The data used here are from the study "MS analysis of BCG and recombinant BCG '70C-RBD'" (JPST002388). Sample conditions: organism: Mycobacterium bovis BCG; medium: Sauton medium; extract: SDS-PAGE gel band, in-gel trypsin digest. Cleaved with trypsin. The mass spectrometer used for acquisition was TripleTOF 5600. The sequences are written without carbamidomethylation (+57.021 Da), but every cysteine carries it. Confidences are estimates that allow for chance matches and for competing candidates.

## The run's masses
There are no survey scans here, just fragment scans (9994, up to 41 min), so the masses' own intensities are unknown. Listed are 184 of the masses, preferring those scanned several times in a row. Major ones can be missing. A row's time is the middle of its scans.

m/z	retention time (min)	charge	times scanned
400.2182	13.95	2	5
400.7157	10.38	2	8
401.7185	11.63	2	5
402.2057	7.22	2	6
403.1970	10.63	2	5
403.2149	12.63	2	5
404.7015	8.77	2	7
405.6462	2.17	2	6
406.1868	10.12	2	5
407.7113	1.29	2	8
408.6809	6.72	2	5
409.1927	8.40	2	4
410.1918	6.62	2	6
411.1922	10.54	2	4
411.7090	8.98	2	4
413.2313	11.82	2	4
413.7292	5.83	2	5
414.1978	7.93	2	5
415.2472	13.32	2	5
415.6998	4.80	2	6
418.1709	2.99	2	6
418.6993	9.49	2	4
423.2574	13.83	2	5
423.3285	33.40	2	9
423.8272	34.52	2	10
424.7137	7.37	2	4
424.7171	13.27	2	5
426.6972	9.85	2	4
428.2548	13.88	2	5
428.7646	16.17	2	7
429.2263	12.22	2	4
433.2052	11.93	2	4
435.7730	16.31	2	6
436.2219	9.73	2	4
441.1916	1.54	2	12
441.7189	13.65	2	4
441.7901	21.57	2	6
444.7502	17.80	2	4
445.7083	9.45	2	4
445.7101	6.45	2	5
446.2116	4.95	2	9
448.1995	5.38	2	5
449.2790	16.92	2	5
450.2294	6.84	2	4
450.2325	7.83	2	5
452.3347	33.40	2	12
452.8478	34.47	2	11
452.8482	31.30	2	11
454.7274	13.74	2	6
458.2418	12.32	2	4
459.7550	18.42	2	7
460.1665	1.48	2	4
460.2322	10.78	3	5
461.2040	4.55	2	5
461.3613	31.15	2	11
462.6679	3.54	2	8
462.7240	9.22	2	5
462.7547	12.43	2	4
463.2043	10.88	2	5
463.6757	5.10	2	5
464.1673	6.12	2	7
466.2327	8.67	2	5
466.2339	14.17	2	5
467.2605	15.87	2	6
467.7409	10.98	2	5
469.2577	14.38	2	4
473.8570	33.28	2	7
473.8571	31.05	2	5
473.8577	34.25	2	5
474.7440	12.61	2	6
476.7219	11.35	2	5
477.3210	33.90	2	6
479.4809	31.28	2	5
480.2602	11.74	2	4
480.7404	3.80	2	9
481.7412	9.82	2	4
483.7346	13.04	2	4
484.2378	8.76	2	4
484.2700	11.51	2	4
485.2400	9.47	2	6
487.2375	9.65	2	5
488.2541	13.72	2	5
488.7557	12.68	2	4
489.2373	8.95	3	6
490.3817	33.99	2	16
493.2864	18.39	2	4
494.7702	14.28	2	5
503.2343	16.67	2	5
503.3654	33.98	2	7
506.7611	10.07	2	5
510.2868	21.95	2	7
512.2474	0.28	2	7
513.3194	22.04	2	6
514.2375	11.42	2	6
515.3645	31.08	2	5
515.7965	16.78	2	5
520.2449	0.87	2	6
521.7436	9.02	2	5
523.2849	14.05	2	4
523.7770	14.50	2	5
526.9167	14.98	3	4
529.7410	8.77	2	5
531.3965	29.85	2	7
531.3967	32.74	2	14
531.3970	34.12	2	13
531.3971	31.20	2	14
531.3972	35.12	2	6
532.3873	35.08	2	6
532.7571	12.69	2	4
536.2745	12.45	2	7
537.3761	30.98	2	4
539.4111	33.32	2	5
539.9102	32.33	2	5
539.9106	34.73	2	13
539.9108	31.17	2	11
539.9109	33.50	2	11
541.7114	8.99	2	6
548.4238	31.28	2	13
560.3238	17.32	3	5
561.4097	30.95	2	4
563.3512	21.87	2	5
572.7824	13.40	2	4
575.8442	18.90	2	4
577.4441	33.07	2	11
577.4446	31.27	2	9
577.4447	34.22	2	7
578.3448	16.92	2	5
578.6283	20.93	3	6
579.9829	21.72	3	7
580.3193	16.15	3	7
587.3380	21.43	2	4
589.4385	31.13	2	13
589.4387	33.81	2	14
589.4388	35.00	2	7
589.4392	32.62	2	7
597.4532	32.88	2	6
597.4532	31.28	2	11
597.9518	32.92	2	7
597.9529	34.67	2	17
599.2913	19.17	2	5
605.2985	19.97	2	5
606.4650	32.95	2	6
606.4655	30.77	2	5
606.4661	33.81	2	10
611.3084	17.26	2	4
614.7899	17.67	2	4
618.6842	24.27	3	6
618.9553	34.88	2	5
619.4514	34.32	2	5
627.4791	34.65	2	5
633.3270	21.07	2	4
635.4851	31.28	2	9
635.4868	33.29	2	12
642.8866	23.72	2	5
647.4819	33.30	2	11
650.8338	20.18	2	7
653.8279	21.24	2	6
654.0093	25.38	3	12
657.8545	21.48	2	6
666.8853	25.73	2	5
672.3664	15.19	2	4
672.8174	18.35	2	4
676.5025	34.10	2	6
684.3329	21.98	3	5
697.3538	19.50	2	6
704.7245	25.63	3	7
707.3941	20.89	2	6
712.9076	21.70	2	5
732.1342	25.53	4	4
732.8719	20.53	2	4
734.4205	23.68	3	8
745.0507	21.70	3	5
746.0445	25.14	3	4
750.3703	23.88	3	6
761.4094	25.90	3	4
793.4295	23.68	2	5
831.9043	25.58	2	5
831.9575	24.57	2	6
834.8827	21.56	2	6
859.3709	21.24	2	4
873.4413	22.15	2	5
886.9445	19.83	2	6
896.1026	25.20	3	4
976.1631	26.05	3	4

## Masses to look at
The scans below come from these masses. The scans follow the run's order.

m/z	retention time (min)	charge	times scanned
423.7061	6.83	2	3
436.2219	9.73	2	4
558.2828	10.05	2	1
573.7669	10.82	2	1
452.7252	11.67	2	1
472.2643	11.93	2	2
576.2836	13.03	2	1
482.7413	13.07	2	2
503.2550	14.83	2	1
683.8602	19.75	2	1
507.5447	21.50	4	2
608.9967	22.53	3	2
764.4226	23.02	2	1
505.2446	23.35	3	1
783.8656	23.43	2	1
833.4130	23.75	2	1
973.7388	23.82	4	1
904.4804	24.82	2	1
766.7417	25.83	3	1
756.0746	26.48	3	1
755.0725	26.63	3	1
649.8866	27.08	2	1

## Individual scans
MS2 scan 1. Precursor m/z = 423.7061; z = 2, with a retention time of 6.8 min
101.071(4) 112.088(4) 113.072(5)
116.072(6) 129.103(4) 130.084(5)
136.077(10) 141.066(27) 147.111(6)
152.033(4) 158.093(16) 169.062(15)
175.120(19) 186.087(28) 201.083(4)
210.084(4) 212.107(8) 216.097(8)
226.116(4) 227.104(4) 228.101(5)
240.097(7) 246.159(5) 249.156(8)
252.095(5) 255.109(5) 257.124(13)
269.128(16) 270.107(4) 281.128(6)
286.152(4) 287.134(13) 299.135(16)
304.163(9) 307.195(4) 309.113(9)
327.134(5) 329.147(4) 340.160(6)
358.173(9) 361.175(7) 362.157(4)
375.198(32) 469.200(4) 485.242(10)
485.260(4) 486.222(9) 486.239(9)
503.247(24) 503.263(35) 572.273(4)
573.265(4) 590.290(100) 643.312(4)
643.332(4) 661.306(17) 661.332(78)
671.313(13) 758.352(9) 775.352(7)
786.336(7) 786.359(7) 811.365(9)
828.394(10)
Annotation: 175.120 = y1 +R | 304.163 = y2 +E | 375.198 = y3 +A | 503.263 = y4 +Q | 590.290 = y5 +S | 661.332 = y6 +A | 775.352 = y7 +N | 186.087 = b2 +AN | 257.124 = b3 +A | 286.152 = y2-H2O | 287.134 = y2-NH3 | 358.173 = y3-NH3 | 485.242 = y4-H2O | 486.239 = y4-NH3 | 572.273 = y5-H2O | 573.265 = y5-NH3 | 643.312 = y6-H2O | 758.352 = y7-NH3 | 169.062 = b2-NH3 | 240.097 = b3-NH3 | 327.134 = b4-NH3 | 158.093 = a2 | 216.097 = internal SQ | 329.147 = internal QAE | 101.071 = Imm-Q | 112.088 = Imm-R-NH3
Plausible peptides: {"ANASQAER": 0.99}

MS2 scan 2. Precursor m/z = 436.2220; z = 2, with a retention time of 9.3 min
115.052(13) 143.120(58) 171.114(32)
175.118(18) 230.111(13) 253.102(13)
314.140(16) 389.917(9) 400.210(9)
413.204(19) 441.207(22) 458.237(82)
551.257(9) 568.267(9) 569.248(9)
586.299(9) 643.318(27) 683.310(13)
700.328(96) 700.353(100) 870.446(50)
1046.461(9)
Annotation: 175.118 = y1 +R | 458.237 = y4 +PAD | 586.299 = y5 +Q | 643.318 = y6 +G | 700.328 = y7 +G | 400.210 = y8^2 +V | 171.114 = b2 +AV | 413.204 = b5 +GGQ | 441.207 = y4-NH3 | 683.310 = y7-NH3 | 143.120 = a2 | 870.446 = p | 115.052 = internal GG
Plausible peptides: {"AVGGQPADR via the M+1 peak": 0.90}

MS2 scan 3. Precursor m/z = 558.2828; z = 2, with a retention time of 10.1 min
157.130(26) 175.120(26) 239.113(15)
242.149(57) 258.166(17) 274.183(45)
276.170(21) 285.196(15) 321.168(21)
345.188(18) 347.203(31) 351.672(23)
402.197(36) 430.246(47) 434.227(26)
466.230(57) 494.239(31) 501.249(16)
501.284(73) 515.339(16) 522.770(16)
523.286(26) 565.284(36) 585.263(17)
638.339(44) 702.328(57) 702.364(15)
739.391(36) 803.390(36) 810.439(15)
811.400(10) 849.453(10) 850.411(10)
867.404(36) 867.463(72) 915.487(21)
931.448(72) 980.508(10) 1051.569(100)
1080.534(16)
Annotation: 175.120 = y1 +R | 276.170 = y2 +T | 347.203 = y3 +A | 494.239 = y4 +M[Oxidation] | 565.284 = y5 +A | 702.328 = y6 +H | 351.672 = y6^2 | 803.390 = y7 +T | 402.197 = y7^2 | 931.448 = y9 +GA | 466.230 = y9^2 | 522.770 = y10^2 +L | 242.149 = b3 +ALG | 258.166 = y2-H2O | 430.246 = y4-CH4SO | 501.284 = y5-CH4SO | 638.339 = y6-CH4SO | 739.391 = y7-CH4SO | 434.227 = y9-CH4SO^2 | 157.130 = a2 | 239.113 = internal TH
Plausible peptides: {"ALGATHAM[Oxidation]ATR": 0.99}

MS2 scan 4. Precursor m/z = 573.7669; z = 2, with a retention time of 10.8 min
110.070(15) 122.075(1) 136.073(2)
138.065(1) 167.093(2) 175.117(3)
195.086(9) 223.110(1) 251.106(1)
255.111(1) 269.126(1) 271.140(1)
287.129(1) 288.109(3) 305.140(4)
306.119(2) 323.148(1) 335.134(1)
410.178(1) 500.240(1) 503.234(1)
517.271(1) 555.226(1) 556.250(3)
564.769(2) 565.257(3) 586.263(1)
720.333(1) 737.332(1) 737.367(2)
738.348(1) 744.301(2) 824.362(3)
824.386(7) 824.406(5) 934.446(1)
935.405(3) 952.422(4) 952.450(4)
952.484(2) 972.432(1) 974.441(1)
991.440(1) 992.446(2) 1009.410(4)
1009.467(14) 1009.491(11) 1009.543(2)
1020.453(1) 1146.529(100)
Annotation: 175.117 = y1 +R | 517.271 = y4 +NVE | 737.367 = y6 +YG | 824.386 = y7 +S | 952.450 = y8 +Q | 1009.467 = y9 +G | 195.086 = b2 +HG | 323.148 = b3 +Q | 410.178 = b4 +S | 287.129 = b5^2 +Y | 744.301 = b7 +GN | 972.432 = b9 +VE | 500.240 = y4-NH3 | 720.333 = y6-NH3 | 934.446 = y8-H2O | 935.405 = y8-NH3 | 991.440 = y9-H2O | 992.446 = y9-NH3 | 305.140 = b3-H2O | 306.119 = b3-NH3 | 555.226 = b5-H2O | 167.093 = a2 | 564.769 = p-H2O^2 | 565.257 = p-NH3^2 | 1146.529 = p | 271.140 = internal GNV | 335.134 = internal YGN | 110.070 = Imm-H | 136.073 = Imm-Y
Plausible peptides: {"HGQSYGNVER": 0.99}

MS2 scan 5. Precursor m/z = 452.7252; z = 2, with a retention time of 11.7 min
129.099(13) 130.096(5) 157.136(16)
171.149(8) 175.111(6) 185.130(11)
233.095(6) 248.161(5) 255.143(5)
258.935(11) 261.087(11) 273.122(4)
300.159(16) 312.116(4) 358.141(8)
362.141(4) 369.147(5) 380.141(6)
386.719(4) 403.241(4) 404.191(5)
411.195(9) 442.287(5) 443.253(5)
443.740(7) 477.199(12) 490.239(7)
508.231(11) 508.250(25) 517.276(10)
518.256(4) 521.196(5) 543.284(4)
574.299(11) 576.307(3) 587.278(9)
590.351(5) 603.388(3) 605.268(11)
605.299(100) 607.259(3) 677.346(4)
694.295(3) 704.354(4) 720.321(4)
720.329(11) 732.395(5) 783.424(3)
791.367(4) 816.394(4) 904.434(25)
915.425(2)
Annotation: 248.161 = y2 +TK | 411.195 = y3 +M[Dioxidation] | 508.250 = y4 +P | 605.299 = y5 +P | 720.321 = y6 +D | 791.367 = y7 +A | 185.130 = b2 +LA | 300.159 = b3 +D | 490.239 = y4-H2O | 587.278 = y5-H2O | 157.136 = a2 | 358.141 = internal PPM[Dioxidation] | 362.141 = internal PM[Dioxidation]T
Plausible peptides: {"LADPPM[Dioxidation]TK": 0.90}

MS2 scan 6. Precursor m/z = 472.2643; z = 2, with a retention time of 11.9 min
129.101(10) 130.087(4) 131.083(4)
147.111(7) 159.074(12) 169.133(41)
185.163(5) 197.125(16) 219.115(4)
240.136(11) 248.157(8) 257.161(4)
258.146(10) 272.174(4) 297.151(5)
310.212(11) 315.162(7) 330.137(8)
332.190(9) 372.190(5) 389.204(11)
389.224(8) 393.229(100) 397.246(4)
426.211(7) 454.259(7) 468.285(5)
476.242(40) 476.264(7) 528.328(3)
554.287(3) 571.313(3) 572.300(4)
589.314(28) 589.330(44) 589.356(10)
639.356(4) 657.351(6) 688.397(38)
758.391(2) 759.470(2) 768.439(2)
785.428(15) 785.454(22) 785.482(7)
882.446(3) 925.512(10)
Annotation: 147.111 = y1 +K | 332.190 = y3 +GQ | 389.224 = y4 +G | 476.242 = y5 +S | 589.330 = y6 +L | 688.397 = y7 +V | 785.454 = y8 +P | 393.229 = y8^2 | 159.074 = b2 +AS | 468.285 = b5 +PVL | 129.101 = y1-H2O | 130.087 = y1-NH3 | 257.161 = y2-H2O | 258.146 = y2-NH3 | 315.162 = y3-NH3 | 372.190 = y4-NH3 | 571.313 = y6-H2O | 572.300 = y6-NH3 | 768.439 = y8-NH3 | 131.083 = a2 | 169.133 = internal PV-CO | 197.125 = internal PV | 310.212 = internal PVL | 330.137 = internal SGGQ | 397.246 = internal SPVL | 454.259 = internal PVLSG
Plausible peptides: {"ASPVLSGGQK": 0.99}

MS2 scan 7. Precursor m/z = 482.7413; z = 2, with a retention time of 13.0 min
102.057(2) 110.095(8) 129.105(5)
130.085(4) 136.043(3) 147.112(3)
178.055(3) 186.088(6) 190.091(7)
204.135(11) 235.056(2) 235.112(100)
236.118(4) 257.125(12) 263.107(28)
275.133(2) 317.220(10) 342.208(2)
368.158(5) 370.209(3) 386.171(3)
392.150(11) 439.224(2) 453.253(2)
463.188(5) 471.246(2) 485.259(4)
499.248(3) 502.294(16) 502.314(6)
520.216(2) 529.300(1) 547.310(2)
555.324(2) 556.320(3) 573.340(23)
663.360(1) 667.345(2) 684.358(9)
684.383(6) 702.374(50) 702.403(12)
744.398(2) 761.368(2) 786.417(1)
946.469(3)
Annotation: 147.112 = y1 +K | 204.135 = y2 +G | 317.220 = y3 +L | 502.294 = y5 +GQ | 573.340 = y6 +A | 702.374 = y7 +E | 263.107 = b2 +M[Dioxidation]V | 392.150 = b3 +E | 463.188 = b4 +A | 520.216 = b5 +G | 761.368 = b7 +QL | 129.105 = y1-H2O | 130.085 = y1-NH3 | 556.320 = y6-NH3 | 684.358 = y7-H2O | 136.043 = a1 | 235.112 = a2 | 186.088 = internal GQ | 257.125 = internal AGQ | 370.209 = internal AGQL | 386.171 = internal EAGQ | 102.057 = Imm-E | 236.118 = a2 M+1
Plausible peptides: {"M[Dioxidation]VEAGQLGK": 0.85}

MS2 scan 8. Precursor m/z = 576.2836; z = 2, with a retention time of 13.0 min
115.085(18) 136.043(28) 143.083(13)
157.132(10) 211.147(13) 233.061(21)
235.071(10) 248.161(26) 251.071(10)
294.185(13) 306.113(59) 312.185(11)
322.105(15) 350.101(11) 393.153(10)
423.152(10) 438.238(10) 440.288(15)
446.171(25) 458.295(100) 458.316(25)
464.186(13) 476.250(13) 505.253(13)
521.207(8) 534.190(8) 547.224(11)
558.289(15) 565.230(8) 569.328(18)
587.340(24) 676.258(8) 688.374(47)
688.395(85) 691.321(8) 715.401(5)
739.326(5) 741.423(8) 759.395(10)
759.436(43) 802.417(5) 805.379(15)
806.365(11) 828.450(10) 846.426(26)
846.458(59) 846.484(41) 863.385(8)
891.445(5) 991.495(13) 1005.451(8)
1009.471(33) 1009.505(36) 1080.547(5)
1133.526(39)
Annotation: no assignments
Plausible peptides: unassigned

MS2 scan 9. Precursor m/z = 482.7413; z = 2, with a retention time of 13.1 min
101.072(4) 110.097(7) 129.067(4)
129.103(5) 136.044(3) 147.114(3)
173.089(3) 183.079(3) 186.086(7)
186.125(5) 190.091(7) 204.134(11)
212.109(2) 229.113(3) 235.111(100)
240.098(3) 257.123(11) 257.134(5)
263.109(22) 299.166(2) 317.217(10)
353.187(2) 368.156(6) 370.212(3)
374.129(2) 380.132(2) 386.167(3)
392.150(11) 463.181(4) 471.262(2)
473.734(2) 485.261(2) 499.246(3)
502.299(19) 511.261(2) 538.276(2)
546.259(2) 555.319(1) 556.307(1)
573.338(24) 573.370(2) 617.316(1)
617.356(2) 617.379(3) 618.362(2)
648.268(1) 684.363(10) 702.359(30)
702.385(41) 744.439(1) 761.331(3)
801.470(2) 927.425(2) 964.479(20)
The same precursor as scan 7 and at about the same time. Shared peaks include scan 7's b3, b4, y1, y2, y3, y5, y6 and y7.
Annotation: 147.114 = y1 +K | 204.134 = y2 +G | 317.217 = y3 +L | 502.299 = y5 +GQ | 573.338 = y6 +A | 702.385 = y7 +E | 801.470 = y8 +V | 263.109 = b2 +M[Dioxidation]V | 392.150 = b3 +E | 463.181 = b4 +A | 648.268 = b6 +GQ | 761.331 = b7 +L | 129.103 = y1-H2O | 186.125 = y2-H2O | 485.261 = y5-NH3 | 556.307 = y6-NH3 | 684.363 = y7-H2O | 374.129 = b3-H2O | 136.044 = a1 | 235.111 = a2 | 473.734 = p-H2O^2 | 964.479 = p | 129.067 = internal AG | 186.086 = internal GQ | 257.123 = internal AGQ | 370.212 = internal AGQL | 386.167 = internal EAGQ | 101.072 = Imm-Q
Plausible peptides: {"M[Dioxidation]VEAGQLGK": 0.90}

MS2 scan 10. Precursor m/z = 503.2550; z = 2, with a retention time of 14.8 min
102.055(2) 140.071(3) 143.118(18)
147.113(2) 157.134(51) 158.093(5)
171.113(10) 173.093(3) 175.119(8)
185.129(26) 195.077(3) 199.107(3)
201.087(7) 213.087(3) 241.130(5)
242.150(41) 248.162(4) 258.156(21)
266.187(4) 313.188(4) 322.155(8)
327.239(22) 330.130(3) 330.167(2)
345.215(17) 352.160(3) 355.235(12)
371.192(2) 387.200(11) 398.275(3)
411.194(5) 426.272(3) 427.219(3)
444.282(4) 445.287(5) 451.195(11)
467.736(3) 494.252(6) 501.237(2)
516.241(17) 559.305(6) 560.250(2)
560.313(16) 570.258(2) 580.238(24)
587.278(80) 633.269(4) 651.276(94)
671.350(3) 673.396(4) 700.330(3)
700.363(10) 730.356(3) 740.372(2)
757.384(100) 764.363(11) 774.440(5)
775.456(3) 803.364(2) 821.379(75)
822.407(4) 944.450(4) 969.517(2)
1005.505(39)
Annotation: 175.119 = y1 +R | 322.155 = y2 +M[Oxidation] | 451.195 = y3 +E | 580.238 = y4 +E | 651.276 = y5 +A | 764.363 = y6 +I | 821.379 = y7 +G | 411.194 = y7^2 | 467.736 = y8^2 +L | 185.129 = b2 +AL | 242.150 = b3 +G | 355.235 = b4 +I | 426.272 = b5 +A | 158.093 = y1-NH3 | 258.156 = y2-CH4SO | 387.200 = y3-CH4SO | 516.241 = y4-CH4SO | 587.278 = y5-CH4SO | 633.269 = y5-H2O | 700.363 = y6-CH4SO | 757.384 = y7-CH4SO | 803.364 = y7-H2O | 157.134 = a2 | 327.239 = a4 | 398.275 = a5 | 494.252 = p-H2O^2 | 1005.505 = p | 143.118 = internal LG-CO | 171.113 = internal LG | 173.093 = internal AE-CO | 201.087 = internal AE | 330.130 = internal AEE | 371.192 = internal GIAE | 102.055 = Imm-E
Plausible peptides: {"ALGIAEEM[Oxidation]R": 0.99}

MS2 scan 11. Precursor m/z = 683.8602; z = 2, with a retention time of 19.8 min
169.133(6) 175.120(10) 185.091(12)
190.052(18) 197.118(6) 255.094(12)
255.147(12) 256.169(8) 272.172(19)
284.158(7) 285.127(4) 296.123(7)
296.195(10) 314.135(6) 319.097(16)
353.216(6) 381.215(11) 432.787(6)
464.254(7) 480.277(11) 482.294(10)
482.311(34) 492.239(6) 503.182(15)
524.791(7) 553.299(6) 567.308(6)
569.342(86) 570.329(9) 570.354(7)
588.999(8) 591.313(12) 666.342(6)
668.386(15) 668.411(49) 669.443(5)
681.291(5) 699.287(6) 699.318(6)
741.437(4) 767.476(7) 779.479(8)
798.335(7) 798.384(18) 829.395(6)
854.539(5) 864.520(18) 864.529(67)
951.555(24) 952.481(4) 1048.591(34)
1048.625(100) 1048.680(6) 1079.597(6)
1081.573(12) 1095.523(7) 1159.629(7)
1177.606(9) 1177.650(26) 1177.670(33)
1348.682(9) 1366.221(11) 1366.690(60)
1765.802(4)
Annotation: 175.120 = y1 +R | 272.172 = y2 +P | 482.311 = y4 +PL | 569.342 = y5 +S | 668.411 = y6 +V | 767.476 = y7 +V | 864.529 = y8 +P | 951.555 = y9 +S | 1048.625 = y10 +P | 1177.650 = y11 +E | 190.052 = b1 +[Acetyl]-M[Oxidation] | 319.097 = b2 +E | 503.182 = b4 +PS | 699.287 = b6 +PV | 798.384 = b7 +V | 1095.523 = b10 +SPL | 255.147 = y2-NH3 | 1159.629 = y11-H2O | 255.094 = b2-CH4SO | 681.291 = b6-H2O | 1366.690 = p | 185.091 = internal PS | 284.158 = internal SPV | 296.123 = internal EPS-H2O | 296.195 = internal PVV | 314.135 = internal EPS | 381.215 = internal PSPV | 480.277 = internal PSPVV | 567.308 = internal PSPVVS | 570.354 = y5 M+1
Plausible peptides: {"[Acetyl]-M[Oxidation]EPSPVVSPLPR": 0.90}

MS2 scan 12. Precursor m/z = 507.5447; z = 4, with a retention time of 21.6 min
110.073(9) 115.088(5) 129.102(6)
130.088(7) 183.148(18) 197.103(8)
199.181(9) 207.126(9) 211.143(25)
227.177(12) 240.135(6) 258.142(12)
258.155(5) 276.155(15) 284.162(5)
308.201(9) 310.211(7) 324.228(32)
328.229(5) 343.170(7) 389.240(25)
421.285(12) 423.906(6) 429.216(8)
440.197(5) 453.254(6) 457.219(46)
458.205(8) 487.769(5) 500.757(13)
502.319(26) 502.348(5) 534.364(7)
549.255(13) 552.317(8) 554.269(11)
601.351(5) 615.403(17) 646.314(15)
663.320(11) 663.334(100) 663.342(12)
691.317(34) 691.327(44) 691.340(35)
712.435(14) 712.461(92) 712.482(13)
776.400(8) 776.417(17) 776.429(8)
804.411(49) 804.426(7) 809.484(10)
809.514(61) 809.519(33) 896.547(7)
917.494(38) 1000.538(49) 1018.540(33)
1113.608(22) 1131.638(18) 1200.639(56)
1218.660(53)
Annotation: 276.155 = y2 +EK | 389.240 = y3 +L | 502.319 = y4 +L | 615.403 = y5 +I | 712.461 = y6 +P | 809.514 = y7 +P | 896.547 = y8 +S | 343.170 = b3 +GRE | 457.219 = b4 +N | 554.269 = b5 +P | 691.327 = b6 +H | 804.411 = b7 +I | 917.494 = b8 +L | 1018.540 = b9 +T | 1131.638 = b10 +L | 1218.660 = b11 +S | 129.102 = y1-H2O | 130.088 = y1-NH3 | 258.142 = y2-H2O | 197.103 = b2-NH3 | 1000.538 = b9-H2O | 1113.608 = b10-H2O | 1200.639 = b11-H2O | 429.216 = a4 | 663.334 = a6 | 776.417 = a7 | 183.148 = internal PI-CO | 199.181 = internal IL-CO | 211.143 = internal PI | 227.177 = internal IL | 308.201 = internal PPI | 310.211 = internal ILT-H2O | 324.228 = internal PIL | 328.229 = internal ILT | 421.285 = internal PPIL | 534.364 = internal PPILL | 110.073 = Imm-H
Plausible peptides: {"GRENPHILTLSPPILLEK": 0.99}

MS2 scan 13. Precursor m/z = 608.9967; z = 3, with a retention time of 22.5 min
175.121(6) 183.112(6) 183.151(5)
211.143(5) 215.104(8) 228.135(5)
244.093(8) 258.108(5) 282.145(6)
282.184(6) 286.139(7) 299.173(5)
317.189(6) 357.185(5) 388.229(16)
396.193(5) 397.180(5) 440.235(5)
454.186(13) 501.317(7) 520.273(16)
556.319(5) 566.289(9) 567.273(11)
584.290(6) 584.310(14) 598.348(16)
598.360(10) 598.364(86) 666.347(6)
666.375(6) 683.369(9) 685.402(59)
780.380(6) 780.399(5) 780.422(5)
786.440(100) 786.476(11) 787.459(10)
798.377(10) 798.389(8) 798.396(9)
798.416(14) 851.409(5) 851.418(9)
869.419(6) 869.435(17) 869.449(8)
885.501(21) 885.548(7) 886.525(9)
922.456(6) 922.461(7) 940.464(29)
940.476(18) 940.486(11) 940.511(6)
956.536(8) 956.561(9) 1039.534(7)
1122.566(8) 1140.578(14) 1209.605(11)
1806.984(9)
Annotation: 175.121 = y1 +R | 317.189 = y3 +AA | 388.229 = y4 +A | 501.317 = y5 +L | 598.364 = y6 +P | 685.402 = y7 +S | 786.440 = y8 +T | 885.501 = y9 +V | 956.561 = y10 +A | 228.135 = b2 +QV | 299.173 = b3 +A | 584.310 = b6 +DGL | 683.369 = b7 +V | 798.396 = b8 +D | 869.435 = b9 +A | 940.476 = b10 +A | 1039.534 = b11 +V | 1140.578 = b12 +T | 282.145 = b3-NH3 | 396.193 = b4-H2O | 397.180 = b4-NH3 | 454.186 = b5-NH3 | 566.289 = b6-H2O | 567.273 = b6-NH3 | 666.347 = b7-NH3 | 780.380 = b8-H2O | 851.418 = b9-H2O | 922.461 = b10-H2O | 1122.566 = b12-H2O | 1209.605 = b13-H2O | 183.151 = internal PL-CO | 211.143 = internal PL | 215.104 = internal VD | 244.093 = internal ADG | 258.108 = internal DAA | 282.184 = internal PLA | 286.139 = internal VAD
Plausible peptides: {"QVADGLVDAAVTSPLAAAR": 0.99}

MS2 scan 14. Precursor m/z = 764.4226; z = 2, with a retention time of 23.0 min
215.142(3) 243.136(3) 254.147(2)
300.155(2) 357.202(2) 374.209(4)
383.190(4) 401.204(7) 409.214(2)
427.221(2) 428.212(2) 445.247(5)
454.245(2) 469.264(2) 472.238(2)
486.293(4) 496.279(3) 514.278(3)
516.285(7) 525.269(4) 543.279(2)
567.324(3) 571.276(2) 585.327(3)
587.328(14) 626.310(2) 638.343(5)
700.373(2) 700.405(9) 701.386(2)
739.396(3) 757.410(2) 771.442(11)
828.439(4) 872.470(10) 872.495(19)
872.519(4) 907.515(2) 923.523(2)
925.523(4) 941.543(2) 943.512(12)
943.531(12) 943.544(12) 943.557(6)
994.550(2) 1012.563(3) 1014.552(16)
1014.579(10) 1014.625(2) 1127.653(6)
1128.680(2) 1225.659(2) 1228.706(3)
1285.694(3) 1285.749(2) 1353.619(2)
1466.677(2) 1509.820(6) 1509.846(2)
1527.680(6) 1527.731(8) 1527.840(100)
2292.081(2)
Annotation: 374.209 = y4 | 445.247 = y5 +A | 516.285 = y6 +A | 587.328 = y7 +A | 700.405 = y8 +L | 771.442 = y9 +A | 872.495 = y10 +T | 943.531 = y11 +A | 1014.579 = y12 +A | 1127.653 = y13 +L | 1228.706 = y14 +T | 1285.749 = y15 +G | 243.136 = b2 +LE | 300.155 = b3 +G | 401.204 = b4 +T | 514.278 = b5 +L | 585.327 = b6 +A | 757.410 = b8 +AT | 828.439 = b9 +A | 941.543 = b10 +L | 1012.563 = b11 +A | 1225.659 = b14 +AAA | 357.202 = y4-NH3 | 428.212 = y5-NH3 | 925.523 = y11-H2O | 383.190 = b4-H2O | 496.279 = b5-H2O | 567.324 = b6-H2O | 638.343 = b7-H2O | 739.396 = b8-H2O | 923.523 = b10-H2O | 994.550 = b11-H2O | 215.142 = a2 | 486.293 = a5 | 1527.840 = p
Plausible peptides: {"LEGTLAATALAAAAGAR": 0.99}

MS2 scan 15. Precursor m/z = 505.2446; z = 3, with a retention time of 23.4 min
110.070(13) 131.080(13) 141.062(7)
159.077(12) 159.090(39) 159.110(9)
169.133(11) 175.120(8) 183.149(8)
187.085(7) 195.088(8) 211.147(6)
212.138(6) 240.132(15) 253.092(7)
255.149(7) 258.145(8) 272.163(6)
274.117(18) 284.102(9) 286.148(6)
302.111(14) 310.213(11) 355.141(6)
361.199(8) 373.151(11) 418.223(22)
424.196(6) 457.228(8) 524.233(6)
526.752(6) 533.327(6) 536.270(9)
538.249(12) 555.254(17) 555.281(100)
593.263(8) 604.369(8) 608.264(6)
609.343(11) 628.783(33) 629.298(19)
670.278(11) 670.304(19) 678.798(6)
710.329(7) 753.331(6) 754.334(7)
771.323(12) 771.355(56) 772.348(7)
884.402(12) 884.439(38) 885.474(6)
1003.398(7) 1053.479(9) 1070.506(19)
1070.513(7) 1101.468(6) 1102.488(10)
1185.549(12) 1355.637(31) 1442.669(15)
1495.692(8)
Annotation: 175.120 = y1 +R | 361.199 = y2 +W | 418.223 = y3 +G | 555.281 = y4 +H | 670.304 = y5 +D | 771.355 = y6 +T | 884.439 = y7 +L | 1070.513 = y8 +W | 1185.549 = y9 +D | 593.263 = y9^2 | 628.783 = y10^2 +A | 1355.637 = y11 +V | 1442.669 = y12 +S | 159.077 = b2 +AS | 258.145 = b3 +V | 538.249 = y4-NH3 | 753.331 = y6-H2O | 754.334 = y6-NH3 | 1053.479 = y8-NH3 | 526.752 = y8-H2O^2 | 141.062 = b2-H2O | 240.132 = b3-H2O | 131.080 = a2 | 195.088 = internal HG | 253.092 = internal DH | 274.117 = internal DW-CO | 302.111 = internal DW | 373.151 = internal ADW | 110.070 = Imm-H | 159.090 = Imm-W | 772.348 = y6 M+1
Plausible peptides: {"ASVADWLTDHGWR": 0.99}

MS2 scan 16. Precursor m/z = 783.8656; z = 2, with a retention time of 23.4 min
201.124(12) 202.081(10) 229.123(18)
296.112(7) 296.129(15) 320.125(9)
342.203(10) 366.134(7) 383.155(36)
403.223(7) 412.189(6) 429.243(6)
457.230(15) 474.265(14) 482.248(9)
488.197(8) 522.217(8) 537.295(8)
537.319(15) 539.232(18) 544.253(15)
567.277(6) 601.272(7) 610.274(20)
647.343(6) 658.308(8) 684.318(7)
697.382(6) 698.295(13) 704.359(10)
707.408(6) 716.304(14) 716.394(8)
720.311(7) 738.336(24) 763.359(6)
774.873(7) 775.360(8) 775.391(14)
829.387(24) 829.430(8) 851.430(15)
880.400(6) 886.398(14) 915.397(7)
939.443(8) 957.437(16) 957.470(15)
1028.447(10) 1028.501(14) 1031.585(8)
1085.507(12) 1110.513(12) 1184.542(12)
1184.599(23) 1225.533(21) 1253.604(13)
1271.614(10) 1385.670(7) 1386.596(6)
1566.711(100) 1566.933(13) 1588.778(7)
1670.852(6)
Annotation: 296.129 = y2 +NY | 383.155 = y3 +S | 539.232 = y5 +GV | 610.274 = y6 +A | 738.336 = y8 +GA | 851.430 = y9 +I | 1110.513 = y12 +SGD | 1225.533 = y13 +D | 229.123 = b2 +DL | 342.203 = b3 +L | 457.230 = b4 +D | 544.253 = b5 +S | 601.272 = b6 +G | 716.304 = b7 +D | 829.387 = b8 +I | 886.398 = b9 +G | 957.437 = b10 +A | 1028.501 = b11 +A | 1085.507 = b12 +G | 1184.599 = b13 +V | 1271.614 = b14 +S | 1385.670 = b15 +N | 366.134 = y3-NH3 | 522.217 = y5-NH3 | 720.311 = y8-H2O | 698.295 = b7-H2O | 939.443 = b10-H2O | 1253.604 = b14-H2O | 201.124 = a2 | 774.873 = p-H2O^2 | 775.360 = p-NH3^2 | 1566.711 = p | 202.081 = internal SN
Plausible peptides: {"DLLDSGDIGAAGVSNY": 0.99}

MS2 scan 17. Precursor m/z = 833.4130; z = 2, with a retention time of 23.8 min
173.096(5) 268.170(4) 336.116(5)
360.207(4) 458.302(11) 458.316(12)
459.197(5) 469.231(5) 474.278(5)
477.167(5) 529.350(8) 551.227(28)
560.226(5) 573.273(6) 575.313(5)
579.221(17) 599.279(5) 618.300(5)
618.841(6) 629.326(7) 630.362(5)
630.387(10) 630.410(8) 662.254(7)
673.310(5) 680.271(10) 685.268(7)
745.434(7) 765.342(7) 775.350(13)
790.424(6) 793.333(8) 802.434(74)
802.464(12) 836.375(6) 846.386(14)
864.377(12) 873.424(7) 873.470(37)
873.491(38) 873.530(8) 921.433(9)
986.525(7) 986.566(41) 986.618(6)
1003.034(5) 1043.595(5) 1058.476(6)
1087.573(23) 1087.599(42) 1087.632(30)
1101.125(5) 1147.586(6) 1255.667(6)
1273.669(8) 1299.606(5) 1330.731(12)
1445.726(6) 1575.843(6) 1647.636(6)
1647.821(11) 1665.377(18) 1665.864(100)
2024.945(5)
Annotation: 458.302 = y4 | 529.350 = y5 +A | 630.387 = y6 +T | 745.434 = y7 +D | 802.434 = y8 +G | 873.470 = y9 +A | 986.566 = y10 +L | 1087.599 = y11 +T | 1273.669 = y12 +W | 1330.731 = y13 +G | 1445.726 = y14 +D | 336.116 = b3 +GYD | 579.221 = b5 +GW | 680.271 = b6 +T | 793.333 = b7 +L | 864.377 = b8 +A | 921.433 = b9 +G | 1255.667 = y12-H2O | 662.254 = b6-H2O | 775.350 = b7-H2O | 846.386 = b8-H2O | 551.227 = a5 | 765.342 = a7 | 836.375 = a8
Plausible peptides: {"GYDGWTLAGDTAGLIR": 0.99}

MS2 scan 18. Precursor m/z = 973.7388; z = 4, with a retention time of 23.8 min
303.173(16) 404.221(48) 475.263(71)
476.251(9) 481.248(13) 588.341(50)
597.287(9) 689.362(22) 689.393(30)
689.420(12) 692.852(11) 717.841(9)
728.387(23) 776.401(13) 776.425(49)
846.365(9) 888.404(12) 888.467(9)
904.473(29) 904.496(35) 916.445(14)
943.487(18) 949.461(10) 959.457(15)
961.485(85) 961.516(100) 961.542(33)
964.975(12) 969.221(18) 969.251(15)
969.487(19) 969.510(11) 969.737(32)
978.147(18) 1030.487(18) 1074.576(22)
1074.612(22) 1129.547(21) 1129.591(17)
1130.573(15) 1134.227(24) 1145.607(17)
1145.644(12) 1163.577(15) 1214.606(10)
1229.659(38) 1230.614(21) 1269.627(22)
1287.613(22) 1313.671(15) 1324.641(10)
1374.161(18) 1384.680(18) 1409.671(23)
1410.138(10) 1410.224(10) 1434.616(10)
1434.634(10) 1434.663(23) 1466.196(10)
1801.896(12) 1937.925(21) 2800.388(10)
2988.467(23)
Annotation: 303.173 = y2 +QR | 404.221 = y3 +T | 475.263 = y4 +A | 588.341 = y5 +L | 689.393 = y6 +T | 776.425 = y7 +S | 904.496 = y8 +Q | 961.516 = y9 +G | 481.248 = y9^2 | 1074.576 = y10 +I | 1145.644 = y11 +A | 943.487 = y18^2 | 1229.659 = y24^2 | 728.387 = b7 | 888.404 = b8 +C | 959.457 = b9 +A | 1030.487 = b10 +A | 1129.547 = b11 +V | 1230.614 = b12 +T | 1287.613 = b13 +G | 1434.663 = b14 +M[Oxidation] | 1324.641 = b26^2 | 1374.161 = b27^2 +V | 1409.671 = b28^2 +A | 1466.196 = b29^2 +I | 2988.467 = b30 +G | 597.287 = b6-H2O | 1269.627 = b13-H2O | 2800.388 = b28-H2O | 969.251 = p-H2O^4 | 969.487 = p-NH3^4 | 969.510 = p-H2O^4 M+1 | 969.737 = p-NH3^4 M+1
Plausible peptides: {"LALDSDLCAAVTGM[Oxidation]PGPLAHPGLVCDVAIGQSTLATQR": 0.99}

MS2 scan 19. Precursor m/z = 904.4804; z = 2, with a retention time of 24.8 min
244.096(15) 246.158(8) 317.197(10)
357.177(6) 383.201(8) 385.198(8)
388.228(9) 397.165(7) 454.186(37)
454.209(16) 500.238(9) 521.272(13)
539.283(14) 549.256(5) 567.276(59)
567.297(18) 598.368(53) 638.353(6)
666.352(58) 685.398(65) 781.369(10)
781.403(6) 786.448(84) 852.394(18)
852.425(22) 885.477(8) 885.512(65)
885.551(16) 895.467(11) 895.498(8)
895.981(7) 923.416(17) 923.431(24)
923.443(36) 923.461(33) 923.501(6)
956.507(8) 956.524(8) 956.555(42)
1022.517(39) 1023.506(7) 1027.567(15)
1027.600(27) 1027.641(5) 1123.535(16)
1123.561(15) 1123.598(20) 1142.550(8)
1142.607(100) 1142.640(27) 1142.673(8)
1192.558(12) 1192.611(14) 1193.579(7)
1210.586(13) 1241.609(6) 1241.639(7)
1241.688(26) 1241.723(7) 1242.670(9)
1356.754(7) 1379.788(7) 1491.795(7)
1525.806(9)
Compared with scan 13, this peptide measures about 17.02 Da lighter. Shared peaks include that scan's y3, y4, y6, y7, y8, y9 and y10. Shifted by that mass: that scan's b6 to 567.276, b7 to 666.352, b8 to 781.369, b9 to 852.425, b10 to 923.443.
Annotation: 246.158 = y2 +AR | 317.197 = y3 +A | 388.228 = y4 +A | 598.368 = y6 +PL | 685.398 = y7 +S | 786.448 = y8 +T | 885.512 = y9 +V | 956.555 = y10 +A | 1027.600 = y11 +A | 1142.607 = y12 +D | 1241.688 = y13 +V | 397.165 = b4 | 454.186 = b5 +G | 567.276 = b6 +L | 666.352 = b7 +V | 781.369 = b8 +D | 852.425 = b9 +A | 923.443 = b10 +A | 1022.517 = b11 +V | 1123.561 = b12 +T | 1210.586 = b13 +S | 1491.795 = b16 +PLA | 549.256 = b6-H2O | 1192.611 = b13-H2O | 1193.579 = b13-NH3 | 539.283 = a6 | 638.353 = a7 | 895.467 = p-H2O^2 | 895.981 = p-NH3^2 | 244.096 = internal ADG | 357.177 = internal ADGL | 1023.506 = b11 M+1
Plausible peptides: {"[Gln->pyro-Glu]-QVADGLVDAAVTSPLAAAR": 0.99}

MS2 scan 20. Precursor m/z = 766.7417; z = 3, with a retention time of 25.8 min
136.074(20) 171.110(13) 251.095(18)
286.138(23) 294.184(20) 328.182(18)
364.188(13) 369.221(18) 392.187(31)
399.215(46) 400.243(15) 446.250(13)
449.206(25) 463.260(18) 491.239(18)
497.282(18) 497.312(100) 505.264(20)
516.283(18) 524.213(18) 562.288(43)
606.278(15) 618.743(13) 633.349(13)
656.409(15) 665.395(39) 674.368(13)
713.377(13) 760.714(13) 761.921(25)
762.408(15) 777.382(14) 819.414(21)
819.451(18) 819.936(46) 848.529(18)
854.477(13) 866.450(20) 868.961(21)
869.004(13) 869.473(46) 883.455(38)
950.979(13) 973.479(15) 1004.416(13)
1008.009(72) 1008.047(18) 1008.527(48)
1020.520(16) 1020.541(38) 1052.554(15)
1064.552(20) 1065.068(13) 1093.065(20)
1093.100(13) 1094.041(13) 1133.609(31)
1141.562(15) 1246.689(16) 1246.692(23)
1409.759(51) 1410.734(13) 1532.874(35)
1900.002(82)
Annotation: 400.243 = y4 | 497.312 = y5 +P | 665.395 = y7 +PA | 883.455 = y8 +W[Dioxidation] | 1020.520 = y9 +H | 1133.609 = y10 +I | 1246.692 = y11 +L | 1409.759 = y12 +Y | 761.921 = y13^2 +L | 819.451 = y14^2 +D | 868.961 = y15^2 +V | 1900.002 = y16 +Y | 1008.009 = y17^2 +D | 1064.552 = y18^2 +L | 1093.065 = y19^2 +G | 171.110 = b2 +LG | 399.215 = b4 +LD | 562.288 = b5 +Y | 1052.554 = b9 | 866.450 = y8-NH3 | 760.714 = p-H2O^3 | 286.138 = internal GLD | 294.184 = internal PPV | 328.182 = internal VDL | 449.206 = internal GLDY | 505.264 = internal DLYL | 136.074 = Imm-Y | 1008.527 = y17^2 M+1 | 1065.068 = y18^2 M+1
Plausible peptides: {"LGLDYVDLYLIHW[Dioxidation]PAPPVGK": 0.90}

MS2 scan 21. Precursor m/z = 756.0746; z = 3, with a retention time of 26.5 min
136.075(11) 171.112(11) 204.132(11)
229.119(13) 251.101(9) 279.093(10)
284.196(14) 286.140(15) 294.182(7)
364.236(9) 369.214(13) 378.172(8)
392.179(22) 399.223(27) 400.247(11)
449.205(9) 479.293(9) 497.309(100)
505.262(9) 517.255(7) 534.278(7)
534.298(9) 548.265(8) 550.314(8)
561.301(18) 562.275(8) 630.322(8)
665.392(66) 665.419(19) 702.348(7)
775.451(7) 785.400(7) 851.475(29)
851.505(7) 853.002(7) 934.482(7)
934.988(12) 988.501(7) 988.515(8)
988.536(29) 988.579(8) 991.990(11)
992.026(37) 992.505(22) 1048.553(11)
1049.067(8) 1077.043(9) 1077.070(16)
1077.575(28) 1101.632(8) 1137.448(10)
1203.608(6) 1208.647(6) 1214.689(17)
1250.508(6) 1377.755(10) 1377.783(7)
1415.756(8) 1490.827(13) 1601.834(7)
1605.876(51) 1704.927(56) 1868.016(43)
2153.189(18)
Against scan 20, the neutral mass is about 32.00 Da lighter. The peaks in common include scan 20's b2, b4, b5, y4, y5 and y7. Shifted by that mass: that scan's y9 to 988.536, y10 to 1101.632, y11 to 1214.689, y12 to 1377.755, y16 to 1868.016.
Annotation: 204.132 = y2 +GK | 400.247 = y4 +PV | 497.309 = y5 +P | 665.392 = y7 +PA | 851.475 = y8 +W | 988.536 = y9 +H | 1101.632 = y10 +I | 1214.689 = y11 +L | 1377.755 = y12 +Y | 1490.827 = y13 +L | 1605.876 = y14 +D | 1704.927 = y15 +V | 853.002 = y15^2 | 1868.016 = y16 +Y | 934.482 = y16^2 | 992.026 = y17^2 +D | 1048.553 = y18^2 +L | 2153.189 = y19 +G | 1077.070 = y19^2 | 171.112 = b2 +LG | 284.196 = b3 +L | 399.223 = b4 +D | 562.275 = b5 +Y | 1415.756 = b12 | 1601.834 = b13 +W | 534.298 = a5 | 229.119 = internal LD | 251.101 = internal DY-CO | 279.093 = internal DY | 286.140 = internal GLD | 294.182 = internal PPV | 364.236 = internal LIH | 392.179 = internal LDY | 449.205 = internal GLDY | 505.262 = internal DLYL | 534.278 = internal IHWP | 550.314 = internal LIHW | 136.075 = Imm-Y | 934.988 = y16^2 M+1 | 1049.067 = y18^2 M+1 | 1077.575 = y19^2 M+1
Plausible peptides: {"LGLDYVDLYLIHWPAPPVGK": 0.90}

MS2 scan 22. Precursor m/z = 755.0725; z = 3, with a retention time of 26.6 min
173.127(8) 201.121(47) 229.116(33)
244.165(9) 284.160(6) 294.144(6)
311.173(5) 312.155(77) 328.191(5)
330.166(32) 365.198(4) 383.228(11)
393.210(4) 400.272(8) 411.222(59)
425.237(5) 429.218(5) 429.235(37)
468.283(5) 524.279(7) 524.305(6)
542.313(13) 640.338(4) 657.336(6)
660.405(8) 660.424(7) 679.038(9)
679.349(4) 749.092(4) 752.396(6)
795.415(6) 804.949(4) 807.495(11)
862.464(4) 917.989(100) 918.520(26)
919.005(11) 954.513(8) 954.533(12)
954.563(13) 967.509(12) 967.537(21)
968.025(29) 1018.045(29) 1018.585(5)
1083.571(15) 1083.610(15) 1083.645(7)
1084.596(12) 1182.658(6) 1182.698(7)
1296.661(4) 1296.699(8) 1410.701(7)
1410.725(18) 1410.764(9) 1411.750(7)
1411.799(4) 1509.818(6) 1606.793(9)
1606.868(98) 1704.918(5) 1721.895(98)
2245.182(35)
Annotation: 244.165 = y2 +PK | 400.272 = y3 +R | 660.424 = y5 +FL | 807.495 = y6 +F | 954.563 = y7 +F | 1083.610 = y8 +E | 1182.658 = y9 +V | 1296.699 = y10 +N | 1410.764 = y11 +N | 1509.818 = y12 +V | 1606.868 = y13 +P | 1721.895 = y14 +D | 917.989 = y15^2 +I | 967.537 = y16^2 +V | 1018.045 = y17^2 +T | 679.038 = y17^3 | 229.116 = b2 +DL | 330.166 = b3 +T | 429.235 = b4 +V | 542.313 = b5 +I | 657.336 = b6 +D | 967.509 = b9 +PVN | 383.228 = y3-NH3 | 640.338 = y10-NH3^2 | 795.415 = y13-NH3^2 | 1704.918 = y14-NH3 | 312.155 = b3-H2O | 411.222 = b4-H2O | 524.305 = b5-H2O | 201.121 = a2 | 749.092 = p-H2O^3 | 311.173 = internal PVN | 328.191 = internal VID | 425.237 = internal VIDP | 524.279 = internal PVNNV | 968.025 = y16^2 M+1 | 1084.596 = y8 M+1 | 1411.750 = y11 M+1
Plausible peptides: {"DLTVIDPVNNVEFFFLRPK": 0.99}

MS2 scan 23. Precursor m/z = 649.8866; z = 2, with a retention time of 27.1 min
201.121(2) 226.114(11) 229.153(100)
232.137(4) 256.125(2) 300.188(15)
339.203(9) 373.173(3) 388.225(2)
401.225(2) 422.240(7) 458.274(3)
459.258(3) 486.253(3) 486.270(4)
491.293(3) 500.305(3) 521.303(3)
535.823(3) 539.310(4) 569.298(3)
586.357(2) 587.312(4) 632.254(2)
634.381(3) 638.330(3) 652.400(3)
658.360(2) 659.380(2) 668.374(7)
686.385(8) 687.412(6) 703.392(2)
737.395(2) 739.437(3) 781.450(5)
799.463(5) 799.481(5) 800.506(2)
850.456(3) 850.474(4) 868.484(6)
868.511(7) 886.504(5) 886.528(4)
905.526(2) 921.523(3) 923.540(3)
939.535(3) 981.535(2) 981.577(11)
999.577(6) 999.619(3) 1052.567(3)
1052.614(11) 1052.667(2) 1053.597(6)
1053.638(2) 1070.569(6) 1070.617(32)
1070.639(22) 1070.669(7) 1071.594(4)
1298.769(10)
Annotation: 229.153 = y2 +PL | 300.188 = y3 +A | 500.305 = y5 +SI | 486.270 = b4 | 587.312 = b5 +T | 686.385 = b6 +V | 799.463 = b7 +L | 886.504 = b8 +S | 999.577 = b9 +I | 1070.617 = b10 +A | 569.298 = b5-H2O | 668.374 = b6-H2O | 781.450 = b7-H2O | 868.484 = b8-H2O | 981.577 = b9-H2O | 1052.614 = b10-H2O | 1053.597 = b10-NH3 | 458.274 = a4 | 1298.769 = p | 201.121 = internal TV | 226.114 = internal PQ | 339.203 = internal PQL | 539.310 = internal PQLTV | 652.400 = internal PQLTVL
Plausible peptides: {"FPQLTVLSIAPL": 0.99}

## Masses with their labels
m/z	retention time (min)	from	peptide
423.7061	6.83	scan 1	ANASQAER
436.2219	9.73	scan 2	AVGGQPADR via the M+1 peak
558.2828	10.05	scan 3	ALGATHAM[Oxidation]ATR
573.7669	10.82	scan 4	HGQSYGNVER
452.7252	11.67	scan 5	LADPPM[Dioxidation]TK
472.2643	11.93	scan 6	ASPVLSGGQK
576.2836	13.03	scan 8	unknown
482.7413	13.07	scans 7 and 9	M[Dioxidation]VEAGQLGK
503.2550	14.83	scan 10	ALGIAEEM[Oxidation]R
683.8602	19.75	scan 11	[Acetyl]-M[Oxidation]EPSPVVSPLPR
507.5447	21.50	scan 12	GRENPHILTLSPPILLEK
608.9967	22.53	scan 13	QVADGLVDAAVTSPLAAAR
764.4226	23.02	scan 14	LEGTLAATALAAAAGAR
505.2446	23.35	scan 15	ASVADWLTDHGWR
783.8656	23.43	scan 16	DLLDSGDIGAAGVSNY
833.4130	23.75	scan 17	GYDGWTLAGDTAGLIR
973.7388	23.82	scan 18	LALDSDLCAAVTGM[Oxidation]PGPLAHPGLVCDVAIGQSTLATQR
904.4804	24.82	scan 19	[Gln->pyro-Glu]-QVADGLVDAAVTSPLAAAR
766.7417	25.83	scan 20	LGLDYVDLYLIHW[Dioxidation]PAPPVGK
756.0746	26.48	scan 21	LGLDYVDLYLIHWPAPPVGK
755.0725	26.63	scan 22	DLTVIDPVNNVEFFFLRPK
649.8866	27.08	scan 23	FPQLTVLSIAPL